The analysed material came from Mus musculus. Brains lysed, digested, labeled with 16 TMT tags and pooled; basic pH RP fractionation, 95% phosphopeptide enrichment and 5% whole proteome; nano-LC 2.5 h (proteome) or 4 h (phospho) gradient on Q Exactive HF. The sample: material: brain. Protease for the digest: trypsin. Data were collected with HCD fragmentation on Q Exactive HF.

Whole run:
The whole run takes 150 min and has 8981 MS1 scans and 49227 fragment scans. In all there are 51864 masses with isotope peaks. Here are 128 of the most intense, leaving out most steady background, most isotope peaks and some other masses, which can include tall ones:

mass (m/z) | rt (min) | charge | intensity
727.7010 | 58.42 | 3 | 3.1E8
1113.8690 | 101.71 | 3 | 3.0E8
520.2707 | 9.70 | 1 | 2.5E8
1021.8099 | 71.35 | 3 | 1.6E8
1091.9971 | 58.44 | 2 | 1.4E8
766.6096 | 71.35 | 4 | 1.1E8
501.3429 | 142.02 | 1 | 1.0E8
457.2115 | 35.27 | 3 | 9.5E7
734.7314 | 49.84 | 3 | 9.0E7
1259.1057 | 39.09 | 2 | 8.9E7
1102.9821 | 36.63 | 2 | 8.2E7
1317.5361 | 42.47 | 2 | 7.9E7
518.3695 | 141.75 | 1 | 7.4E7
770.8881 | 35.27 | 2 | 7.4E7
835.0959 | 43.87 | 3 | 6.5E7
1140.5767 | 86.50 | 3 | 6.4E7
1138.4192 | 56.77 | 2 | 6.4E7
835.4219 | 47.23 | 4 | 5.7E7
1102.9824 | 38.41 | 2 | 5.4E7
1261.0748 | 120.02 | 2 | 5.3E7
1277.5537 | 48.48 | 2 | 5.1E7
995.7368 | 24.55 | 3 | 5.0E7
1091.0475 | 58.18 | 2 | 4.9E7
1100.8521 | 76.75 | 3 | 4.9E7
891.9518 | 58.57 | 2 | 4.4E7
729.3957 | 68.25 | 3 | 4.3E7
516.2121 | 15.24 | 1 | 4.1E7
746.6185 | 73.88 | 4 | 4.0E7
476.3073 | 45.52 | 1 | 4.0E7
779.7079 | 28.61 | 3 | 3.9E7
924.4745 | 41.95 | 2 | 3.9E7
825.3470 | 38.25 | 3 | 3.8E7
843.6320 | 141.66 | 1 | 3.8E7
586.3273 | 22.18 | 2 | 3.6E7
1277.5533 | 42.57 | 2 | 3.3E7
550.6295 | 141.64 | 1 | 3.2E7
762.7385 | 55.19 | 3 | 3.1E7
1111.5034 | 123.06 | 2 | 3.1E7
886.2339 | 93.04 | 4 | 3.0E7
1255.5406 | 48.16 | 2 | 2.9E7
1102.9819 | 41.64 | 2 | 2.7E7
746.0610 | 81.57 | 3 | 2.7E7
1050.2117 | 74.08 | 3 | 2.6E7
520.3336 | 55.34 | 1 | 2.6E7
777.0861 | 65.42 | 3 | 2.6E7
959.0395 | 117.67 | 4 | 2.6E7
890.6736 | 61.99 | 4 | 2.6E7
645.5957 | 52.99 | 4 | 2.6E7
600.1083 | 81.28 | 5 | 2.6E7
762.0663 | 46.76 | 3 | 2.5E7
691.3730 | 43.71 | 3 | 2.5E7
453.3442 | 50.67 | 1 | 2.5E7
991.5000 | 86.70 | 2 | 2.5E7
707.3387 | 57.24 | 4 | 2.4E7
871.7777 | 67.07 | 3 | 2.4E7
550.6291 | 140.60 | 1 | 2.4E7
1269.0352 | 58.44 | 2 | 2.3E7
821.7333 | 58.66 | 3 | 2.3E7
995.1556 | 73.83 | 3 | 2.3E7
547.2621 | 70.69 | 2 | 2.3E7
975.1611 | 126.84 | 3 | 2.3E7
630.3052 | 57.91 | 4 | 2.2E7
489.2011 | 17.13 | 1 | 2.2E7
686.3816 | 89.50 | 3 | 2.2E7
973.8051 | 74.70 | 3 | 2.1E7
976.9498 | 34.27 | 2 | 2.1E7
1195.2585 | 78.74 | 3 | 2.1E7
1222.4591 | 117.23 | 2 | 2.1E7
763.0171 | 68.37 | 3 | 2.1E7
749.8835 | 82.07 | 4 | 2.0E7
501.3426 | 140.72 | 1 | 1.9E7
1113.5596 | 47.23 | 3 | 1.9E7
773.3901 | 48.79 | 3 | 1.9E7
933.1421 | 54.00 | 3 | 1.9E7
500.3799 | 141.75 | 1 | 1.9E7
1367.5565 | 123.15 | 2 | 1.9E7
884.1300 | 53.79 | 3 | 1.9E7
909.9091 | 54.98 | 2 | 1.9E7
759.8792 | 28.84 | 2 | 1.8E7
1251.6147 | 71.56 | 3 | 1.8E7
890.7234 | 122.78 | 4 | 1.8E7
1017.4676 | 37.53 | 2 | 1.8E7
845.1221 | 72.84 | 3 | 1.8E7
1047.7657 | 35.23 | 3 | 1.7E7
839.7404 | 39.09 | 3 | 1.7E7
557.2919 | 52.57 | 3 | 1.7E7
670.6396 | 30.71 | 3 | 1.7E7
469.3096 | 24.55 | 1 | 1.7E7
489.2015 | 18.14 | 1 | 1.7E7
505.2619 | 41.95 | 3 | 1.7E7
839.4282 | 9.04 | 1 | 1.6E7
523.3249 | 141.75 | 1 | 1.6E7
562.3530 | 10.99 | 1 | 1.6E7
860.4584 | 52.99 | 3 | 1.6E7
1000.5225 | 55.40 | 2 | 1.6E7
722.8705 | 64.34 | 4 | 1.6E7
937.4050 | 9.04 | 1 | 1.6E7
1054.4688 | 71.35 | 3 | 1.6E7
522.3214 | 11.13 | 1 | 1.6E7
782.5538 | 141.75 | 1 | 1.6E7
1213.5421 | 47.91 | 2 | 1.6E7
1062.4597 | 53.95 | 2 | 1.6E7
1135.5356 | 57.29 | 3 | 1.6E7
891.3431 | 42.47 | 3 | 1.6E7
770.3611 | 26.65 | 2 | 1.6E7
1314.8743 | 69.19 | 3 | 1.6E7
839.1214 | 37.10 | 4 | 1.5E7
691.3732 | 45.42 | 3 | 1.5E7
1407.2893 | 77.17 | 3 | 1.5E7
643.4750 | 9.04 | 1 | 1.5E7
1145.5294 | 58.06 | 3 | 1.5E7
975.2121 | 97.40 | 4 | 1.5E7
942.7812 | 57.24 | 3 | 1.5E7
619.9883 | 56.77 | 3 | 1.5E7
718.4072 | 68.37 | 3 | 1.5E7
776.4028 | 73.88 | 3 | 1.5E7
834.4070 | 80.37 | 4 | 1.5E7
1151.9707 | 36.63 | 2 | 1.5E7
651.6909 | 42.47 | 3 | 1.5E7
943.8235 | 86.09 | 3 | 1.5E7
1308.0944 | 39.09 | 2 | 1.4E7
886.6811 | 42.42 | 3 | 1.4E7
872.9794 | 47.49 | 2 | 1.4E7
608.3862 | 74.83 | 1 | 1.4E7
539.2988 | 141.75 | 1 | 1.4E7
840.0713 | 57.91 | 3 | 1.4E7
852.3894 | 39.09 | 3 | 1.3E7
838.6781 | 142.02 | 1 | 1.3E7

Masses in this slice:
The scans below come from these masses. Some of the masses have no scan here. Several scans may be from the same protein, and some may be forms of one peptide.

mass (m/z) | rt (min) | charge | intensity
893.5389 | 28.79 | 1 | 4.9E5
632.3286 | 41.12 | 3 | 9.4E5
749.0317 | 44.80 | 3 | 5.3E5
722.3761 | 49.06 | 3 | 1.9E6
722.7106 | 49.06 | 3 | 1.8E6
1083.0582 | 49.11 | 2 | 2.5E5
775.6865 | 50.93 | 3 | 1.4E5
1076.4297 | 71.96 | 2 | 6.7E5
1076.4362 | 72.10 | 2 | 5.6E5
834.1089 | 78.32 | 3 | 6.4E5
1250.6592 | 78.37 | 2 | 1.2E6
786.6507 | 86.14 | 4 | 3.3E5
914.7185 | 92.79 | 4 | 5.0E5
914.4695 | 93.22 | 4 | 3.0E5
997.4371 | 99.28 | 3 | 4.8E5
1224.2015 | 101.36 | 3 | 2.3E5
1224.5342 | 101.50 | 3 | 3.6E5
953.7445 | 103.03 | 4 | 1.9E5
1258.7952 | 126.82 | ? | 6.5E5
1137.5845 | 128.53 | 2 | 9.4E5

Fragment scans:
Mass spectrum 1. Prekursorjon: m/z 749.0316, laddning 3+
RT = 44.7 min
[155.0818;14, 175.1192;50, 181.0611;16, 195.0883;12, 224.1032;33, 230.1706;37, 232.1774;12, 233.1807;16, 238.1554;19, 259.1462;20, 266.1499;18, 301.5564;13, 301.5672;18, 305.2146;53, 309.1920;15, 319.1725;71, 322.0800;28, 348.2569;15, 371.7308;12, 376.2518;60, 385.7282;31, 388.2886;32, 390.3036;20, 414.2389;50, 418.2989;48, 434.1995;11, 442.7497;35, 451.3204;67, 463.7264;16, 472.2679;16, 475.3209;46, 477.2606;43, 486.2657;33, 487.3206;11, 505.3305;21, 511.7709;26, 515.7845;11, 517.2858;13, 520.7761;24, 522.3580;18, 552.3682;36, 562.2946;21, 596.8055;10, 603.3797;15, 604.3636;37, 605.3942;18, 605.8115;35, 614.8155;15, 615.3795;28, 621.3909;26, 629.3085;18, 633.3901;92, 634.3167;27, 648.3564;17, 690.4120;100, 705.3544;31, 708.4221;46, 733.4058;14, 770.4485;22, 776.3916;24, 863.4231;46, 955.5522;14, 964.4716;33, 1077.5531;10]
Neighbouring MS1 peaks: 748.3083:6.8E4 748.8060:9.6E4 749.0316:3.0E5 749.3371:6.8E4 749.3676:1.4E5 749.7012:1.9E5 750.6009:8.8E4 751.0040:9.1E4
Top hit: (tmtpro)-ISQHGGS(ph)STSLSS(ph)TK(tmtpro)
P(correct): 50%
Also possible: (tmtpro)-ISQHGGSS(ph)TSLSS(ph)TK(tmtpro) 30%; (tmtpro)-ISQHGGSSTS(ph)LSS(ph)TK(tmtpro) 5%
Source protein: Serine/threonine-protein kinase DCLK1 (Dclk1, Q9JLM8)
Fragment assignments for the first candidate:
451.3204,y1
552.3682,y2
418.2989,b1
505.3305,b2
633.3901,b3
770.4485,b4
385.7282,b4++
414.2389,b5++
442.7497,b6++
621.3909,y3-H3PO4
708.4221,y4-H3PO4
487.3206,b2-H2O
615.3795,b3-H2O
477.2606,b7-H3PO4++
520.7761,b8-H3PO4++
614.8155,b10-H3PO4++
390.3036,a1
605.3942,a3
305.2146,tag ion

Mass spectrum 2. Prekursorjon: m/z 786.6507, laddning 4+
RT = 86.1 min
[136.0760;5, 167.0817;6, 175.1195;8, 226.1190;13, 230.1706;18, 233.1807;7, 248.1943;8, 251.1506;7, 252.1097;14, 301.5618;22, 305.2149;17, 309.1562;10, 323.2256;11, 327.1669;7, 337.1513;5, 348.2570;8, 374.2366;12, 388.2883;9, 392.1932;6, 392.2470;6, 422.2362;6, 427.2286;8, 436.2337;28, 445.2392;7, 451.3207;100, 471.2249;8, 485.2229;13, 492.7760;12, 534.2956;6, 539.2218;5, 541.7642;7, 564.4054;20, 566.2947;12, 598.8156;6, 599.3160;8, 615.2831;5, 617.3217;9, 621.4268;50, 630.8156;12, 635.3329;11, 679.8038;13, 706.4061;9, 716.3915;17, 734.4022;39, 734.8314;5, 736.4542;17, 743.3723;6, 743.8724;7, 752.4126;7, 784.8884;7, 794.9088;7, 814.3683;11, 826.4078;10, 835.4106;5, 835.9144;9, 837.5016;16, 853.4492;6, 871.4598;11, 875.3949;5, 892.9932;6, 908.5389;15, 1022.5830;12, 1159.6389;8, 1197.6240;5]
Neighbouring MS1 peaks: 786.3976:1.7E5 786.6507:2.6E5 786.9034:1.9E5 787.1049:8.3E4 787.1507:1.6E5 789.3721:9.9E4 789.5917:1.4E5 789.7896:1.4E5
Top hit: (tmtpro)-SSS(ph)SVHLM(ox)EPQTTVVHNATDGIK(tmtpro) as its M+1 isotope
P(correct): 45%
Also possible: (tmtpro)-SS(ph)SSVHLM(ox)EPQTTVVHNATDGIK(tmtpro) as its M+1 isotope 30%; (tmtpro)-S(ph)SSSVHLM(ox)EPQTTVVHNATDGIK(tmtpro) as its M+1 isotope 15%; (tmtpro)-SSSS(ph)VHLM(ox)EPQTTVVHNATDGIK(tmtpro) as its M+1 isotope 10%
Source protein: Calcium/calmodulin-dependent protein kinase II gamma (Camk2g, A0A286YCB8)
Fragment assignments for the first candidate:
451.3207,y1
564.4054,y2
621.4268,y3
736.4542,y4
837.5016,y5
908.5389,y6
1022.5830,y7
1159.6389,y8
892.9932,y14++
392.2470,b1
485.2229,b6++
541.7642,b7++
615.2831,b8++
679.8038,b9++
635.3329,b4-H3PO4
734.4022,b5-H3PO4
814.3683,b5-H2O
871.4598,b6-H3PO4
436.2337,b6-H3PO4++
492.7760,b7-H3PO4++
566.2947,b8-H3PO4++
630.8156,b9-H3PO4++
743.3723,b11-H3PO4++
226.1190,internal-PQ
251.1506,internal-HL
252.1097,internal-HN
309.1562,internal-PQT-H2O
327.1669,internal-PQT
305.2149,tag ion
743.8724,b11-H3PO4++ M+1

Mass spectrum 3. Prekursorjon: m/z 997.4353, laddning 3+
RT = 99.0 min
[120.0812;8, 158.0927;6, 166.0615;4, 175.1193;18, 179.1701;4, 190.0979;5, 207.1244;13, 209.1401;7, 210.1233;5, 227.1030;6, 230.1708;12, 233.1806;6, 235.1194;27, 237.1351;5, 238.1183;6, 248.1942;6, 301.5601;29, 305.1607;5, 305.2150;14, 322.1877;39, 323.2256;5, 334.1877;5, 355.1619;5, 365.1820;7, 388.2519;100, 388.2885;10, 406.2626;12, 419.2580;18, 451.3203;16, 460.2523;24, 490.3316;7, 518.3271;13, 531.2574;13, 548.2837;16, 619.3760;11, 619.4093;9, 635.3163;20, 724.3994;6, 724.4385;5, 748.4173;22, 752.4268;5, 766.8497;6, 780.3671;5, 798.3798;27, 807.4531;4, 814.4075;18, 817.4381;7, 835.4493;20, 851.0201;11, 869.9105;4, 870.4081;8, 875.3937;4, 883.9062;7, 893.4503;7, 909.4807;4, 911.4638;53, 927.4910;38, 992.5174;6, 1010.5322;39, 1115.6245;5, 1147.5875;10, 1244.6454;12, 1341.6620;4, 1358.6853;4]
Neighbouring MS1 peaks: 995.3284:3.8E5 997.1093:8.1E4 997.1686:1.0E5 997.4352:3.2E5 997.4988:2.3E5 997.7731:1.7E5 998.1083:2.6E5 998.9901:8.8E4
Top hit: (tmtpro)-NVTESS(ph)S(ph)FSGGDNPHVLYSPEFR
P(correct): 40%
Also possible: (tmtpro)-NVTESSS(ph)FS(ph)GGDNPHVLYSPEFR 25%; (tmtpro)-NVTESS(ph)SFS(ph)GGDNPHVLYSPEFR 25%
Source protein: Myelin-associated glycoprotein (Mag, P20917)
Fragment assignments for the first candidate:
175.1193,y1
322.1877,y2
548.2837,y4
635.3163,y5
798.3798,y6
911.4638,y7
1010.5322,y8
1147.5875,y9
1244.6454,y10
1358.6853,y11
419.2580,b1
518.3271,b2
619.3760,b3
748.4173,b4
835.4493,b5
158.0927,y1-NH3
305.1607,y2-NH3
531.2574,y4-NH3
780.3671,y6-H2O
893.4503,y7-H2O
992.5174,y8-H2O
1341.6620,y11-NH3
817.4381,b5-H2O
490.3316,a2
807.4531,a5
207.1244,internal-PH-CO
209.1401,internal-HV-CO
227.1030,internal-PE
235.1194,internal-PH
237.1351,internal-HV
334.1877,internal-PHV
120.0812,Imm-F
305.2150,tag ion

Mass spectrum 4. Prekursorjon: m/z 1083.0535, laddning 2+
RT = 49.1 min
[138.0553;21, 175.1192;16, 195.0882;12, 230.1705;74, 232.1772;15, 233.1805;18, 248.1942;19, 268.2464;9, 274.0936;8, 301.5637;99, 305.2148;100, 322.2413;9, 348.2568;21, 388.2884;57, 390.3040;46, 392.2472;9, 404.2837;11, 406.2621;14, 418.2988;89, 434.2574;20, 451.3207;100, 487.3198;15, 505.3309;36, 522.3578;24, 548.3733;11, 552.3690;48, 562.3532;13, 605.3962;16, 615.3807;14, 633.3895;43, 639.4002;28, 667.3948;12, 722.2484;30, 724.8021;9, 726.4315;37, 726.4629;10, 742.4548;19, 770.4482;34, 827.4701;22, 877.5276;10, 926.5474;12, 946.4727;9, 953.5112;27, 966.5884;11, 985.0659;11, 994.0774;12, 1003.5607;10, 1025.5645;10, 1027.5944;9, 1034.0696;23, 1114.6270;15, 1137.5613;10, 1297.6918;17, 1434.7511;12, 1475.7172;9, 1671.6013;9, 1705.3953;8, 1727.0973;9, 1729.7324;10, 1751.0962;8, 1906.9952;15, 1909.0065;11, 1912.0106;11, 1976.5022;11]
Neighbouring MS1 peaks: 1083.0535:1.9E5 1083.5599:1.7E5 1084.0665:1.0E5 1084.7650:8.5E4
Top hit: (tmtpro)-ISQHGGS(ph)STSLSSTK(tmtpro)
P(correct): 90%
Source protein: Serine/threonine-protein kinase DCLK1 (Dclk1, Q9JLM8)
Fragment assignments:
451.3207,y1
552.3690,y2
639.4002,y3
726.4315,y4
926.5474,y6
1027.5944,y7
1114.6270,y8
418.2988,b1
505.3309,b2
633.3895,b3
770.4482,b4
827.4701,b5
1297.6918,y11-H3PO4
1434.7511,y12-H3PO4
487.3198,b2-H2O
615.3807,b3-H2O
953.5112,b7-H3PO4
390.3040,a1
605.3962,a3
742.4548,a4
1034.0696,precursor-H3PO4++
195.0882,internal-HG
305.2148,tag ion

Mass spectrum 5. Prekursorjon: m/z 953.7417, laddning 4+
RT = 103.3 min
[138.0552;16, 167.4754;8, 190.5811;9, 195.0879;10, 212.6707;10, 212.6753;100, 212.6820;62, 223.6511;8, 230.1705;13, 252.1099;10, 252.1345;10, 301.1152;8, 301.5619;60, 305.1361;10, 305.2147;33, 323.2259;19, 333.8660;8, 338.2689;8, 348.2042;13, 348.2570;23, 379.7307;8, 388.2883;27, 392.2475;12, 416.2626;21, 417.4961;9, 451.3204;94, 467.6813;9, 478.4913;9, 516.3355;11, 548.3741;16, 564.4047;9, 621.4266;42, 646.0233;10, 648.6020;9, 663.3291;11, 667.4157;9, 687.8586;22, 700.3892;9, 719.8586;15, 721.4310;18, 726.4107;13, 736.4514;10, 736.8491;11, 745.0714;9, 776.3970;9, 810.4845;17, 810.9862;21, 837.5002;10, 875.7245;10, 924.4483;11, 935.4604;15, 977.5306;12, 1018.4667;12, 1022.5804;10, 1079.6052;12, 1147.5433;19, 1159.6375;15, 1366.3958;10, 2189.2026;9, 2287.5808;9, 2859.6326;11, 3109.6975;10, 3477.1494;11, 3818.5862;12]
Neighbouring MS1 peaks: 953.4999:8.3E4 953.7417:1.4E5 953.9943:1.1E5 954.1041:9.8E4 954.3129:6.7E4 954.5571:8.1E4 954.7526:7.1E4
Top hit: (tmtpro)-RK(tmtpro)SSS(ph)S(ph)VHLM(ox)EPQTTVVHNATDGIK(tmtpro) as its M+1 isotope
P(correct): 10%
Also possible: (tmtpro)-RK(tmtpro)SSSSVHLM(ox)EPQT(ph)T(ph)VVHNATDGIK(tmtpro) as its M+1 isotope 10%; (tmtpro)-RK(tmtpro)S(ph)SSS(ph)VHLM(ox)EPQTTVVHNATDGIK(tmtpro) as its M+1 isotope 10%; (tmtpro)-RK(tmtpro)SS(ph)SS(ph)VHLM(ox)EPQTTVVHNATDGIK(tmtpro) as its M+1 isotope 10%
Source protein: Calcium/calmodulin-dependent protein kinase II gamma (Camk2g, A0A286YCB8), if the peptide is right
Fragment assignments for the first candidate:
451.3204,y1
564.4047,y2
621.4266,y3
736.4514,y4
837.5002,y5
1022.5804,y7
1159.6375,y8
305.2147,tag ion

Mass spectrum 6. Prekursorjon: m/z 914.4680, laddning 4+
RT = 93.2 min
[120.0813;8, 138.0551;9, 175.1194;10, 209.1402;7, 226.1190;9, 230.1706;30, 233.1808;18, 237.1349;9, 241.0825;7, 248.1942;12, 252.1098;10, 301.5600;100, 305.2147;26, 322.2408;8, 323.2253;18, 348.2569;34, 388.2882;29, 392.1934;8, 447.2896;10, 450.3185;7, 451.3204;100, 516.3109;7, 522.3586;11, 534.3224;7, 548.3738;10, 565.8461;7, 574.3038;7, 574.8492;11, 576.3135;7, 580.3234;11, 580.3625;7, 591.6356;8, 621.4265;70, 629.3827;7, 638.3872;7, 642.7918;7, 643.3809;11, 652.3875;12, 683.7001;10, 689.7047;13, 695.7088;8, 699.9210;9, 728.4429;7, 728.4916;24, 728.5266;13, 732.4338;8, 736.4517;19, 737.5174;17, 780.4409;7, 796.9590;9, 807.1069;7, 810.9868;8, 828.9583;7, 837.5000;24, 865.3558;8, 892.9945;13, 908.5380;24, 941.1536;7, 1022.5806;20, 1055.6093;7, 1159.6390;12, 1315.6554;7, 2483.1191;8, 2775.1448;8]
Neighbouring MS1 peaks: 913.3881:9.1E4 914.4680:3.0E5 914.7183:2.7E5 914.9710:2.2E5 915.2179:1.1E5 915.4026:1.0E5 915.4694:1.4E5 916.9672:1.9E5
Top hit: (tmtpro)-K(tmtpro)SS(ph)SS(ph)VHLM(ox)EPQTTVVHNATDGIK(tmtpro)
P(correct): 40%
Also possible: (tmtpro)-K(tmtpro)S(ph)SSS(ph)VHLM(ox)EPQTTVVHNATDGIK(tmtpro) 20%; (tmtpro)-K(tmtpro)SS(ph)S(ph)SVHLM(ox)EPQTTVVHNATDGIK(tmtpro) 20%; (tmtpro)-K(tmtpro)S(ph)SS(ph)SVHLM(ox)EPQTTVVHNATDGIK(tmtpro) 10%
Source protein: Calcium/calmodulin-dependent protein kinase II gamma (Camk2g, A0A286YCB8)
Fragment assignments for the first candidate:
451.3204,y1
621.4265,y3
736.4517,y4
837.5000,y5
908.5380,y6
1022.5806,y7
1159.6390,y8
580.3234,y8++
780.4409,y12++
892.9945,y14++
737.5174,b1
447.2896,b3-H3PO4++
574.3038,b5-H3PO4++
305.2147,tag ion

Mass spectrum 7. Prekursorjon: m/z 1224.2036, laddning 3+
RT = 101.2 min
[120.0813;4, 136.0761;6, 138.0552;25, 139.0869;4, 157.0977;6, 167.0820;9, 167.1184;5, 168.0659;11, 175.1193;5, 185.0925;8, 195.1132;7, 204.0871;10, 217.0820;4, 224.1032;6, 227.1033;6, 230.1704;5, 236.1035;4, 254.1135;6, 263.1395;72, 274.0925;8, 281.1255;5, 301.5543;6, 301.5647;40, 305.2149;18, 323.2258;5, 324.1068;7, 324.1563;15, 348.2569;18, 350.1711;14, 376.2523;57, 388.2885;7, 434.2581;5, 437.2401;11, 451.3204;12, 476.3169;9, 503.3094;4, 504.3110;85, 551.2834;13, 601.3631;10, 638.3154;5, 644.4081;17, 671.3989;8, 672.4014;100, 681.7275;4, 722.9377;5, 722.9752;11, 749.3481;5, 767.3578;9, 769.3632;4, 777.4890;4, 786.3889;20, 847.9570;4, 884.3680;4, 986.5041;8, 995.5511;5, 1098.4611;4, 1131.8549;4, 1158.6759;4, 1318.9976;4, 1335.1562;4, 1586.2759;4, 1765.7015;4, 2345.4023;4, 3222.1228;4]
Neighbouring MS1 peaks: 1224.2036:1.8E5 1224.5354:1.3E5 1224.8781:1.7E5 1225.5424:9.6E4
Top hit: (tmtpro)-AQPAPPELNSESEDYS(ph)PSSSETVRS(ph)PNSPF
P(correct): 25%
Also possible: (tmtpro)-AQPAPPELNS(ph)ESEDYSPSSSETVRS(ph)PNSPF 15%; (tmtpro)-AQPAPPELNSESEDYSPSSS(ph)ETVRS(ph)PNSPF 10%; (tmtpro)-AQPAPPELNSESEDY(ph)SPSSSETVRS(ph)PNSPF 10%
Source protein: Serine/threonine-protein kinase DCLK1 (Dclk1, Q9JLM8), if the peptide is right
Fragment assignments for the first candidate:
263.1395,y2
350.1711,y3
884.3680,y7
376.2523,b1
504.3110,b2
601.3631,b3
672.4014,b4
995.5511,b7
786.3889,y7-H3PO4
986.5041,y9-H3PO4
348.2569,a1
476.3169,a2
644.4081,a4
157.0977,internal-PS-CO
167.0820,internal-PS-H2O
167.1184,internal-PP-CO
185.0925,internal-PS
195.1132,internal-PP
217.0820,internal-SE
227.1033,internal-PE
324.1068,internal-RS(ph)
324.1563,internal-PPE
437.2401,internal-PPEL
551.2834,internal-PPELN
638.3154,internal-PPELNS
120.0813,Imm-F
136.0761,Imm-Y
305.2149,tag ion

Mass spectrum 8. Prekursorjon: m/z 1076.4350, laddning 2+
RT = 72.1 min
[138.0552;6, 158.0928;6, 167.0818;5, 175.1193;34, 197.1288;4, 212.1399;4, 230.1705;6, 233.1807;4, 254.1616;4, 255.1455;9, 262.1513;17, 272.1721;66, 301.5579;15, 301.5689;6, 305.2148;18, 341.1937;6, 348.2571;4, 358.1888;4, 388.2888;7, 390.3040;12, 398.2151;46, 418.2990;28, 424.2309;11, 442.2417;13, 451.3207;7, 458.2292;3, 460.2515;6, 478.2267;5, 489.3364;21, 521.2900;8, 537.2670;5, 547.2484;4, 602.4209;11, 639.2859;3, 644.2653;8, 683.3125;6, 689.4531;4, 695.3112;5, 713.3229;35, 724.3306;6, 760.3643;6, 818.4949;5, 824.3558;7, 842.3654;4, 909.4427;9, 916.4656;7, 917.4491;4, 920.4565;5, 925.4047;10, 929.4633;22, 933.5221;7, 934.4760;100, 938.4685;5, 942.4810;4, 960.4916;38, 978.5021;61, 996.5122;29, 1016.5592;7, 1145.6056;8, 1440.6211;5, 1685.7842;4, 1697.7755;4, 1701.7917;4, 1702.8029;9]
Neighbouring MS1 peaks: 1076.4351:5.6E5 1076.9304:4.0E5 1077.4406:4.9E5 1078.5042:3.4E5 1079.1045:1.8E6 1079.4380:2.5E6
Top hit: (tmtpro)-LALSEDT(ph)EPS(ph)S(ph)SESR
P(correct): 85%
Source protein: Protein FAM171A2 (Fam171a2, A2A699)
Fragment assignments:
175.1193,y1
262.1513,y2
478.2267,y4
418.2990,b1
489.3364,b2
602.4209,b3
689.4531,b4
818.4949,b5
933.5221,b6
158.0928,y1-NH3
547.2484,y5-H3PO4
1016.5592,b7-H3PO4
1145.6056,b8-H3PO4
390.3040,a1
305.2148,tag ion

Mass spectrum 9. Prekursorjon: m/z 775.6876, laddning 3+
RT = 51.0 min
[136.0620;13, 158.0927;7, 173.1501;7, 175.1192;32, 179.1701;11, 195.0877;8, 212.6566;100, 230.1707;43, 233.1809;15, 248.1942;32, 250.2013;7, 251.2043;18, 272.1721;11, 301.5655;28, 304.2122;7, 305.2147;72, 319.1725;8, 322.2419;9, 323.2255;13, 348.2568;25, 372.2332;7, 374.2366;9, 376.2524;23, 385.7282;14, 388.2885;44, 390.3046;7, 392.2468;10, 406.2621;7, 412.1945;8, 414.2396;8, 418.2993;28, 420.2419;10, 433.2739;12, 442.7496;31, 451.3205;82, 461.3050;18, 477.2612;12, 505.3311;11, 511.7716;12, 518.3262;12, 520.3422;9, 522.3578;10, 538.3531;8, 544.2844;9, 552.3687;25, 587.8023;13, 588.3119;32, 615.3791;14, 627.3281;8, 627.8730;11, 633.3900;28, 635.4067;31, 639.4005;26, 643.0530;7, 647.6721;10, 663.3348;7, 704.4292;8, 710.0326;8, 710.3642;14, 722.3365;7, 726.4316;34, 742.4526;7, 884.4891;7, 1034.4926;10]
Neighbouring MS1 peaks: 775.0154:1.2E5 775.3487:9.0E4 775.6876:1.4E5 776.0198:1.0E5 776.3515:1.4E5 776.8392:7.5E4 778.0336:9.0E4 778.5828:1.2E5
Top hit: (tmtpro)-ISQHGGS(ph)ST(ph)S(ph)LSSTK(tmtpro)
P(correct): 35%
Also possible: (tmtpro)-ISQHGGS(ph)S(ph)TS(ph)LSSTK(tmtpro) 30%; (tmtpro)-ISQHGGS(ph)S(ph)T(ph)SLSSTK(tmtpro) 25%
Source protein: Serine/threonine-protein kinase DCLK1 (Dclk1, Q9JLM8)
Fragment assignments for the first candidate:
451.3205,y1
552.3687,y2
639.4005,y3
726.4316,y4
418.2993,b1
505.3311,b2
633.3900,b3
385.7282,b4++
414.2396,b5++
884.4891,b6
442.7496,b6++
615.3791,b3-H2O
477.2612,b7-H3PO4++
390.3046,a1
305.2147,tag ion

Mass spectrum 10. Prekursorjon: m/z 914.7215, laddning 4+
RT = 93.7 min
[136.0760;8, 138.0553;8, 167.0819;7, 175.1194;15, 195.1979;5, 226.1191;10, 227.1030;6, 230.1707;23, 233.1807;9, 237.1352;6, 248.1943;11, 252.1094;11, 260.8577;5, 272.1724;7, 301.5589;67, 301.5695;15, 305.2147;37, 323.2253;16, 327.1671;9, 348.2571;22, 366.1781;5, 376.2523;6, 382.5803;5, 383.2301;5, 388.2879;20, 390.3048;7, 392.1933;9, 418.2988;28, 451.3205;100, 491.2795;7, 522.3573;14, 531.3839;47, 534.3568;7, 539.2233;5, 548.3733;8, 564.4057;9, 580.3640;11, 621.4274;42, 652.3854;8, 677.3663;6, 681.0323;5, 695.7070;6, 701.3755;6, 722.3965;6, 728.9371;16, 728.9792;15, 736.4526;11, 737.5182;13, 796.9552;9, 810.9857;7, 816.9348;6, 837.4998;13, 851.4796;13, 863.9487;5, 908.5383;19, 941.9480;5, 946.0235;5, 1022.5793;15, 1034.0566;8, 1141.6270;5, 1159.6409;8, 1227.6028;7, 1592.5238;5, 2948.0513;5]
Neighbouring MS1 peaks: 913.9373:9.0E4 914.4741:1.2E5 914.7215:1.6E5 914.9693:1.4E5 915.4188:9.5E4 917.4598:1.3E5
Top hit: (tmtpro)-K(tmtpro)SSSS(ph)VHLM(ox)EPQT(ph)TVVHNATDGIK(tmtpro) as its M+1 isotope
P(correct): 15%
Also possible: (tmtpro)-K(tmtpro)SSSS(ph)VHLM(ox)EPQTT(ph)VVHNATDGIK(tmtpro) as its M+1 isotope 15%; (tmtpro)-K(tmtpro)SS(ph)SSVHLM(ox)EPQT(ph)TVVHNATDGIK(tmtpro) as its M+1 isotope 10%; (tmtpro)-K(tmtpro)SS(ph)SSVHLM(ox)EPQTT(ph)VVHNATDGIK(tmtpro) as its M+1 isotope 10%
Source protein: Calcium/calmodulin-dependent protein kinase II gamma (Camk2g, A0A286YCB8), if the peptide is right
Fragment assignments for the first candidate:
451.3205,y1
564.4057,y2
621.4274,y3
736.4526,y4
837.4998,y5
908.5383,y6
1022.5793,y7
1159.6409,y8
737.5182,b1
701.3755,b7++
1141.6270,y8-H2O
652.3854,b7-H3PO4++
305.2147,tag ion

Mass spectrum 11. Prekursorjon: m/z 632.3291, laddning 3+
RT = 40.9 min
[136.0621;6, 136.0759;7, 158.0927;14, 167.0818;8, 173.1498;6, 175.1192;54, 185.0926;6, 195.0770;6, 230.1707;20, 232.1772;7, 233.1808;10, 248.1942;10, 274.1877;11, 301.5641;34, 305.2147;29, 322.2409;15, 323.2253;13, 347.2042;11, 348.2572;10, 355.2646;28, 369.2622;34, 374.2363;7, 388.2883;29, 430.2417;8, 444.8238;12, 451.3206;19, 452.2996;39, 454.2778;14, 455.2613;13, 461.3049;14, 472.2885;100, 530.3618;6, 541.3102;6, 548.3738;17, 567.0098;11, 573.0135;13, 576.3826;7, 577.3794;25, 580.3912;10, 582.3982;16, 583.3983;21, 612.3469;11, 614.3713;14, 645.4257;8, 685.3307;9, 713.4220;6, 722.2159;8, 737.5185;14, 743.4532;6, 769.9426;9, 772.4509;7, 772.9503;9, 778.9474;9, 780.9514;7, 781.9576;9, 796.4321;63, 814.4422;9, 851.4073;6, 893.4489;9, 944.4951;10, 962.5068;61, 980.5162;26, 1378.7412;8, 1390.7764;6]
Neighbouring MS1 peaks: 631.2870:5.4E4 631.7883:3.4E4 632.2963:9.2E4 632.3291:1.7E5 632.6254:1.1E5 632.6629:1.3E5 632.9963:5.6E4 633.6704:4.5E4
Top hit: (tmtpro)-K(tmtpro)PS(ph)PSAS(ph)PTVR
P(correct): 98%
Source protein: MICAL-like protein 1 (Micall1, Q8BGT6)
Fragment assignments:
175.1192,y1
274.1877,y2
472.2885,y4
737.5185,b1
369.2622,b1++
158.0927,y1-NH3
454.2778,y4-H2O
455.2613,y4-NH3
541.3102,y5-H3PO4
612.3469,y6-H3PO4
796.4321,y8-H3PO4
452.2996,b3-H3PO4++
305.2147,tag ion

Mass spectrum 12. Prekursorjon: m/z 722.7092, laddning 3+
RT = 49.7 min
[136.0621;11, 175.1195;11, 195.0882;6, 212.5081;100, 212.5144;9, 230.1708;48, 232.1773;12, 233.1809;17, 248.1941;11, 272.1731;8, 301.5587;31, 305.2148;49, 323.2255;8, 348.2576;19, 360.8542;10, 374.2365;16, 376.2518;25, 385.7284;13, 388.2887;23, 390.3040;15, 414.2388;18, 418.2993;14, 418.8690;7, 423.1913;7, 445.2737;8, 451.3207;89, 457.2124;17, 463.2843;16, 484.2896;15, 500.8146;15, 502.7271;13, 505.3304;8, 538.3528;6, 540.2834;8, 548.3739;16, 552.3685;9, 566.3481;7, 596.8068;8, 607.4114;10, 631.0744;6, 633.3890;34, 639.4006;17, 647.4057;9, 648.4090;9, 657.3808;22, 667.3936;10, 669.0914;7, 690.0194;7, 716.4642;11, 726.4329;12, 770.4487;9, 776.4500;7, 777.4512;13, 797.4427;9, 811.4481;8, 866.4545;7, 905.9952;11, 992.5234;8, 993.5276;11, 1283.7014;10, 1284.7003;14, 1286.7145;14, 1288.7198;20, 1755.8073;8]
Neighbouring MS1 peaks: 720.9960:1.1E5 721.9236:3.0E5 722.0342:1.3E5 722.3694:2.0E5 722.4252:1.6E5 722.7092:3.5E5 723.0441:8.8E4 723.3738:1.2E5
Top hit: (tmtpro)-ISQHGGSS(ph)TSLSSTK(tmtpro) as its M+1 isotope
P(correct): 25%
Also possible: (tmtpro)-ISQHGGS(ph)STSLSSTK(tmtpro) as its M+1 isotope 25%; (tmtpro)-ISQHGGSSTS(ph)LSSTK(tmtpro) as its M+1 isotope 25%; (tmtpro)-ISQHGGSST(ph)SLSSTK(tmtpro) as its M+1 isotope 20%
Source protein: Serine/threonine-protein kinase DCLK1 (Dclk1, Q9JLM8)
Fragment assignments for the first candidate:
451.3207,y1
552.3685,y2
639.4006,y3
726.4329,y4
418.2993,b1
505.3304,b2
633.3890,b3
770.4487,b4
385.7284,b4++
414.2388,b5++
390.3040,a1
305.2148,tag ion

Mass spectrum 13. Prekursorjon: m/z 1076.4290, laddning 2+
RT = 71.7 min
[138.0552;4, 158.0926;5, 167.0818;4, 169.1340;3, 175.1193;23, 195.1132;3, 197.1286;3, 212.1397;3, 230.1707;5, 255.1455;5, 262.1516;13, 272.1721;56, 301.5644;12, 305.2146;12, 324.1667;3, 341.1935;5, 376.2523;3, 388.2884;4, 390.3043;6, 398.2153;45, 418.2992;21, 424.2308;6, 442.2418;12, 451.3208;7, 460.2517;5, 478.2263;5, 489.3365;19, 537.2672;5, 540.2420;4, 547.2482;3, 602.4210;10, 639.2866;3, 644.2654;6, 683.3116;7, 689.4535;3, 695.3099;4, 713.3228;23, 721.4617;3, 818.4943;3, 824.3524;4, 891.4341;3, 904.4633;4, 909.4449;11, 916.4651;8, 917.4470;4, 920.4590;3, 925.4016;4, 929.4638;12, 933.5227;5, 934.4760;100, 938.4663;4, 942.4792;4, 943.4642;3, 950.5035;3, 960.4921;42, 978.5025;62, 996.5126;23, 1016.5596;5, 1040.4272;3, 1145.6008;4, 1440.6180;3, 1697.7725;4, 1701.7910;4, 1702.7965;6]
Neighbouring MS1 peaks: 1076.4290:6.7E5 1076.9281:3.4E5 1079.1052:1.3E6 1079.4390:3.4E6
The same precursor as scan 8 and at about the same time. Shared peaks include that scan's b2, b3, b4, b5, b6, y1, y2 and y4.
Top hit: (tmtpro)-LALSEDT(ph)EPS(ph)S(ph)SESR
P(correct): 95%
Source protein: Protein FAM171A2 (Fam171a2, A2A699)
Fragment assignments:
175.1193,y1
262.1516,y2
478.2263,y4
418.2992,b1
489.3365,b2
602.4210,b3
689.4535,b4
818.4943,b5
933.5227,b6
158.0926,y1-NH3
547.2482,y5-H3PO4
1016.5596,b7-H3PO4
1145.6008,b8-H3PO4
390.3043,a1
305.2146,tag ion

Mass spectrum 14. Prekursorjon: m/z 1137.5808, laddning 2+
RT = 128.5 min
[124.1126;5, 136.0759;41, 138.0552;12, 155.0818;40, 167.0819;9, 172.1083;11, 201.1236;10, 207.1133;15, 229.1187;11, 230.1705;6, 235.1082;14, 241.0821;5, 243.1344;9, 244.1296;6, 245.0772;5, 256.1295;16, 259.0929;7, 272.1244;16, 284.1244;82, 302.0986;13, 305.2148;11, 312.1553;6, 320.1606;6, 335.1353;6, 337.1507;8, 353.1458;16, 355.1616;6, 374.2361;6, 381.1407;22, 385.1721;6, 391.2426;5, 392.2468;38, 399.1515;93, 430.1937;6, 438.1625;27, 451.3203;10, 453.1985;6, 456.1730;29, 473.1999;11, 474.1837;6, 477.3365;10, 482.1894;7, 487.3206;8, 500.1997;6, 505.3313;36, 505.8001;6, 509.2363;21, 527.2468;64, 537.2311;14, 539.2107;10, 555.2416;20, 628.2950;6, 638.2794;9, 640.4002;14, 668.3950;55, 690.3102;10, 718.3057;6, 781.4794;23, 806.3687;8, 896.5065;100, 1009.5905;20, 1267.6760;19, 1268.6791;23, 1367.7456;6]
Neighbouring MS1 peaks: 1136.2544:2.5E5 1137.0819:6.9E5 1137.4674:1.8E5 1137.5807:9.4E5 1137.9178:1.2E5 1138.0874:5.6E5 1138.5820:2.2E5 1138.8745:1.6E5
Top hit: (tmtpro)-SLYLDLEEVTPGEDGVYA
P(correct): 60%
Source protein: Myelin-associated glycoprotein (Mag, P20917), if the peptide is right
Fragment assignments:
392.2468,b1
505.3313,b2
668.3950,b3
781.4794,b4
896.5065,b5
1009.5905,b6
1267.6760,b8
235.1082,y2-H2O
487.3206,b2-H2O
477.3365,a2
640.4002,a3
256.1295,internal-TPG
272.1244,internal-DGV
284.1244,internal-PGE
302.0986,internal-GED
320.1606,internal-GVY
385.1721,internal-TPGE
399.1515,internal-PGED
456.1730,internal-PGEDG
555.2416,internal-PGEDGV
136.0759,Imm-Y
305.2148,tag ion
1268.6791,b8 M+1

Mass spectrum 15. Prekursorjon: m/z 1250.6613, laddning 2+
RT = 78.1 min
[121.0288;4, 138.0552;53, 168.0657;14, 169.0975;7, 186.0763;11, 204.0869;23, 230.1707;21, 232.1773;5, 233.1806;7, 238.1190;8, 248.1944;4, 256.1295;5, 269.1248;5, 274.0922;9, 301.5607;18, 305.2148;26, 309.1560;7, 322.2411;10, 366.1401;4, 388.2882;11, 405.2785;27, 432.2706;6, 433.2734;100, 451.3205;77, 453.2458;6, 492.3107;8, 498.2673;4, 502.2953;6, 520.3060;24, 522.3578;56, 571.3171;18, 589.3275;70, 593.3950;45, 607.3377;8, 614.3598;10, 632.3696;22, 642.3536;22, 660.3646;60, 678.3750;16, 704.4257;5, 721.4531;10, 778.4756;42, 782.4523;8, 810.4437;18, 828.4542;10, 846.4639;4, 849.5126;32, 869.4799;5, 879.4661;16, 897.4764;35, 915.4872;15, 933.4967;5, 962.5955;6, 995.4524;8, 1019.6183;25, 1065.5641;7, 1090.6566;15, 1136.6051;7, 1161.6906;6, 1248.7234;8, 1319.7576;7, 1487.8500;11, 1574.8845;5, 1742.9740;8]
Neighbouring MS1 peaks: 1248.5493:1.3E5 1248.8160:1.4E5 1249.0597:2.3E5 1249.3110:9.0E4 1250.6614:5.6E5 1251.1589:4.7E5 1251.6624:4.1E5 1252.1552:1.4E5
Top hit: (tmtpro)-QSSAPAS(ph)PAASAAGLAGQAAK(tmtpro)
P(correct): 95%
Source protein: Calcium/calmodulin-dependent protein kinase II gamma (Camk2g, A0A286YCB8)
Fragment assignments:
451.3205,y1
522.3578,y2
593.3950,y3
721.4531,y4
778.4756,y5
849.5126,y6
962.5955,y7
1019.6183,y8
1090.6566,y9
1161.6906,y10
1248.7234,y11
1319.7576,y12
1487.8500,y14
433.2734,b1
520.3060,b2
607.3377,b3
678.3750,b4
846.4639,b6
704.4257,y4-NH3
502.2953,b2-H2O
589.3275,b3-H2O
660.3646,b4-H2O
828.4542,b6-H2O
915.4872,b7-H3PO4
995.4524,b7-H2O
405.2785,a1
492.3107,a2
169.0975,internal-AP
238.1190,internal-SAP-H2O
256.1295,internal-SAP
305.2148,tag ion

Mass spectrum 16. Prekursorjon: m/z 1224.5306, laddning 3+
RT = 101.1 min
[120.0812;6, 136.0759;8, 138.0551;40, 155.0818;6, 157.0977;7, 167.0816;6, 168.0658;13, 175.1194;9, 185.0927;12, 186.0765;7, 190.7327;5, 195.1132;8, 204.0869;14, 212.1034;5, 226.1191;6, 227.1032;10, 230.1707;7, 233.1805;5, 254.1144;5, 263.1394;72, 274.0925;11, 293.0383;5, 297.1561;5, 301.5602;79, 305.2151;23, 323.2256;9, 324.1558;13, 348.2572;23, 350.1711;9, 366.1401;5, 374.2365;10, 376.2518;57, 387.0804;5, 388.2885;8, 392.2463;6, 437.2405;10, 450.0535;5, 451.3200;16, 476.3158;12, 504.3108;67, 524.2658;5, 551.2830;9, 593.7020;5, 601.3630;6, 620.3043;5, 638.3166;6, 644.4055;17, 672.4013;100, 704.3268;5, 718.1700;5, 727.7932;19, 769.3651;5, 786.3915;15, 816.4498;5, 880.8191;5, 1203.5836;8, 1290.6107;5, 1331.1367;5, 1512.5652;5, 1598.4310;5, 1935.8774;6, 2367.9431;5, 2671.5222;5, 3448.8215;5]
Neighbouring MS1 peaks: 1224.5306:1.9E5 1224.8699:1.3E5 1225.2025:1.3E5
Top hit: (tmtpro)-AQPAPPELNSESEDYS(ph)PSSSETVRS(ph)PNSPF as its M+1 isotope
P(correct): 10%
Also possible: (tmtpro)-AQPAPPELNS(ph)ESEDYSPSSSETVRS(ph)PNSPF as its M+1 isotope 10%; (tmtpro)-AQPAPPELNSESEDYSPSSS(ph)ETVRS(ph)PNSPF as its M+1 isotope 5%; (tmtpro)-AQPAPPELNSESEDYSPSSSET(ph)VRS(ph)PNSPF as its M+1 isotope 5%
Source protein: Serine/threonine-protein kinase DCLK1 (Dclk1, Q9JLM8), if the peptide is right
Fragment assignments for the first candidate:
263.1394,y2
350.1711,y3
376.2518,b1
504.3108,b2
601.3630,b3
672.4013,b4
786.3915,y7-H3PO4
348.2572,a1
476.3158,a2
644.4055,a4
157.0977,internal-PS-CO
167.0816,internal-PS-H2O
185.0927,internal-PS
195.1132,internal-PP
212.1034,internal-PN
226.1191,internal-QP
227.1032,internal-PE
297.1561,internal-QPA
324.1558,internal-PPE
437.2405,internal-PPEL
551.2830,internal-PPELN
638.3166,internal-PPELNS
120.0812,Imm-F
136.0759,Imm-Y
305.2151,tag ion

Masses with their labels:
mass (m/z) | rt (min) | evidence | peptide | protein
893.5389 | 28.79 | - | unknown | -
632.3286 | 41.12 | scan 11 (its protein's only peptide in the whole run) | (tmtpro)-K(tmtpro)PS(ph)PSAS(ph)PTVR | Micall1 (rests on one peptide)
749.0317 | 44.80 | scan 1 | (tmtpro)-ISQHGGS(ph)STSLSS(ph)TK(tmtpro) (site uncertain) | Dclk1
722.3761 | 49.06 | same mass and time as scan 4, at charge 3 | (tmtpro)-ISQHGGS(ph)STSLSSTK(tmtpro) | Dclk1
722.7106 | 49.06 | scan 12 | (tmtpro)-ISQHGGSS(ph)TSLSSTK(tmtpro) as its M+1 isotope (site uncertain) | Dclk1
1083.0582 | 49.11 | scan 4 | (tmtpro)-ISQHGGS(ph)STSLSSTK(tmtpro) | Dclk1
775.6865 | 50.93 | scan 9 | (tmtpro)-ISQHGGS(ph)ST(ph)S(ph)LSSTK(tmtpro) (site uncertain) | Dclk1
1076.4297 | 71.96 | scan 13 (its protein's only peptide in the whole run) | (tmtpro)-LALSEDT(ph)EPS(ph)S(ph)SESR | Fam171a2 (rests on one peptide)
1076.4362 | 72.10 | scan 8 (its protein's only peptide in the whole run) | (tmtpro)-LALSEDT(ph)EPS(ph)S(ph)SESR | Fam171a2 (rests on one peptide)
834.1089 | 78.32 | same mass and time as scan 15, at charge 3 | (tmtpro)-QSSAPAS(ph)PAASAAGLAGQAAK(tmtpro) | Camk2g
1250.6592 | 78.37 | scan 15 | (tmtpro)-QSSAPAS(ph)PAASAAGLAGQAAK(tmtpro) | Camk2g
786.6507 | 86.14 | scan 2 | (tmtpro)-SSS(ph)SVHLM(ox)EPQTTVVHNATDGIK(tmtpro) as its M+1 isotope (site uncertain) | Camk2g
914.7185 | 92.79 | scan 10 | (tmtpro)-K(tmtpro)SSSS(ph)VHLM(ox)EPQT(ph)TVVHNATDGIK(tmtpro) as its M+1 isotope (only a guess) | Camk2g, if the peptide is right
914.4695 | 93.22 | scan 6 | (tmtpro)-K(tmtpro)SS(ph)SS(ph)VHLM(ox)EPQTTVVHNATDGIK(tmtpro) (site uncertain) | Camk2g
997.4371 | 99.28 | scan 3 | (tmtpro)-NVTESS(ph)S(ph)FSGGDNPHVLYSPEFR (site uncertain) | Mag
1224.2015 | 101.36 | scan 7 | (tmtpro)-AQPAPPELNSESEDYS(ph)PSSSETVRS(ph)PNSPF (only a guess) | Dclk1, if the peptide is right
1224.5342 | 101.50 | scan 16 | (tmtpro)-AQPAPPELNSESEDYS(ph)PSSSETVRS(ph)PNSPF as its M+1 isotope (only a guess) | Dclk1, if the peptide is right
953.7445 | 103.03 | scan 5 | (tmtpro)-RK(tmtpro)SSS(ph)S(ph)VHLM(ox)EPQTTVVHNATDGIK(tmtpro) as its M+1 isotope (only a guess) | Camk2g, if the peptide is right
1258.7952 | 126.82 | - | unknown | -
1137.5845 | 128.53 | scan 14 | (tmtpro)-SLYLDLEEVTPGEDGVYA (uncertain) | Mag, if the peptide is right

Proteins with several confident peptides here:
- Scans 2, 6 and 15: 3 peptides of Calcium/calmodulin-dependent protein kinase II gamma (Camk2g, A0A286YCB8). These scans cover residues 125-145 and 160-183 of its 224 residues. Scans 5 and 10 may belong here too.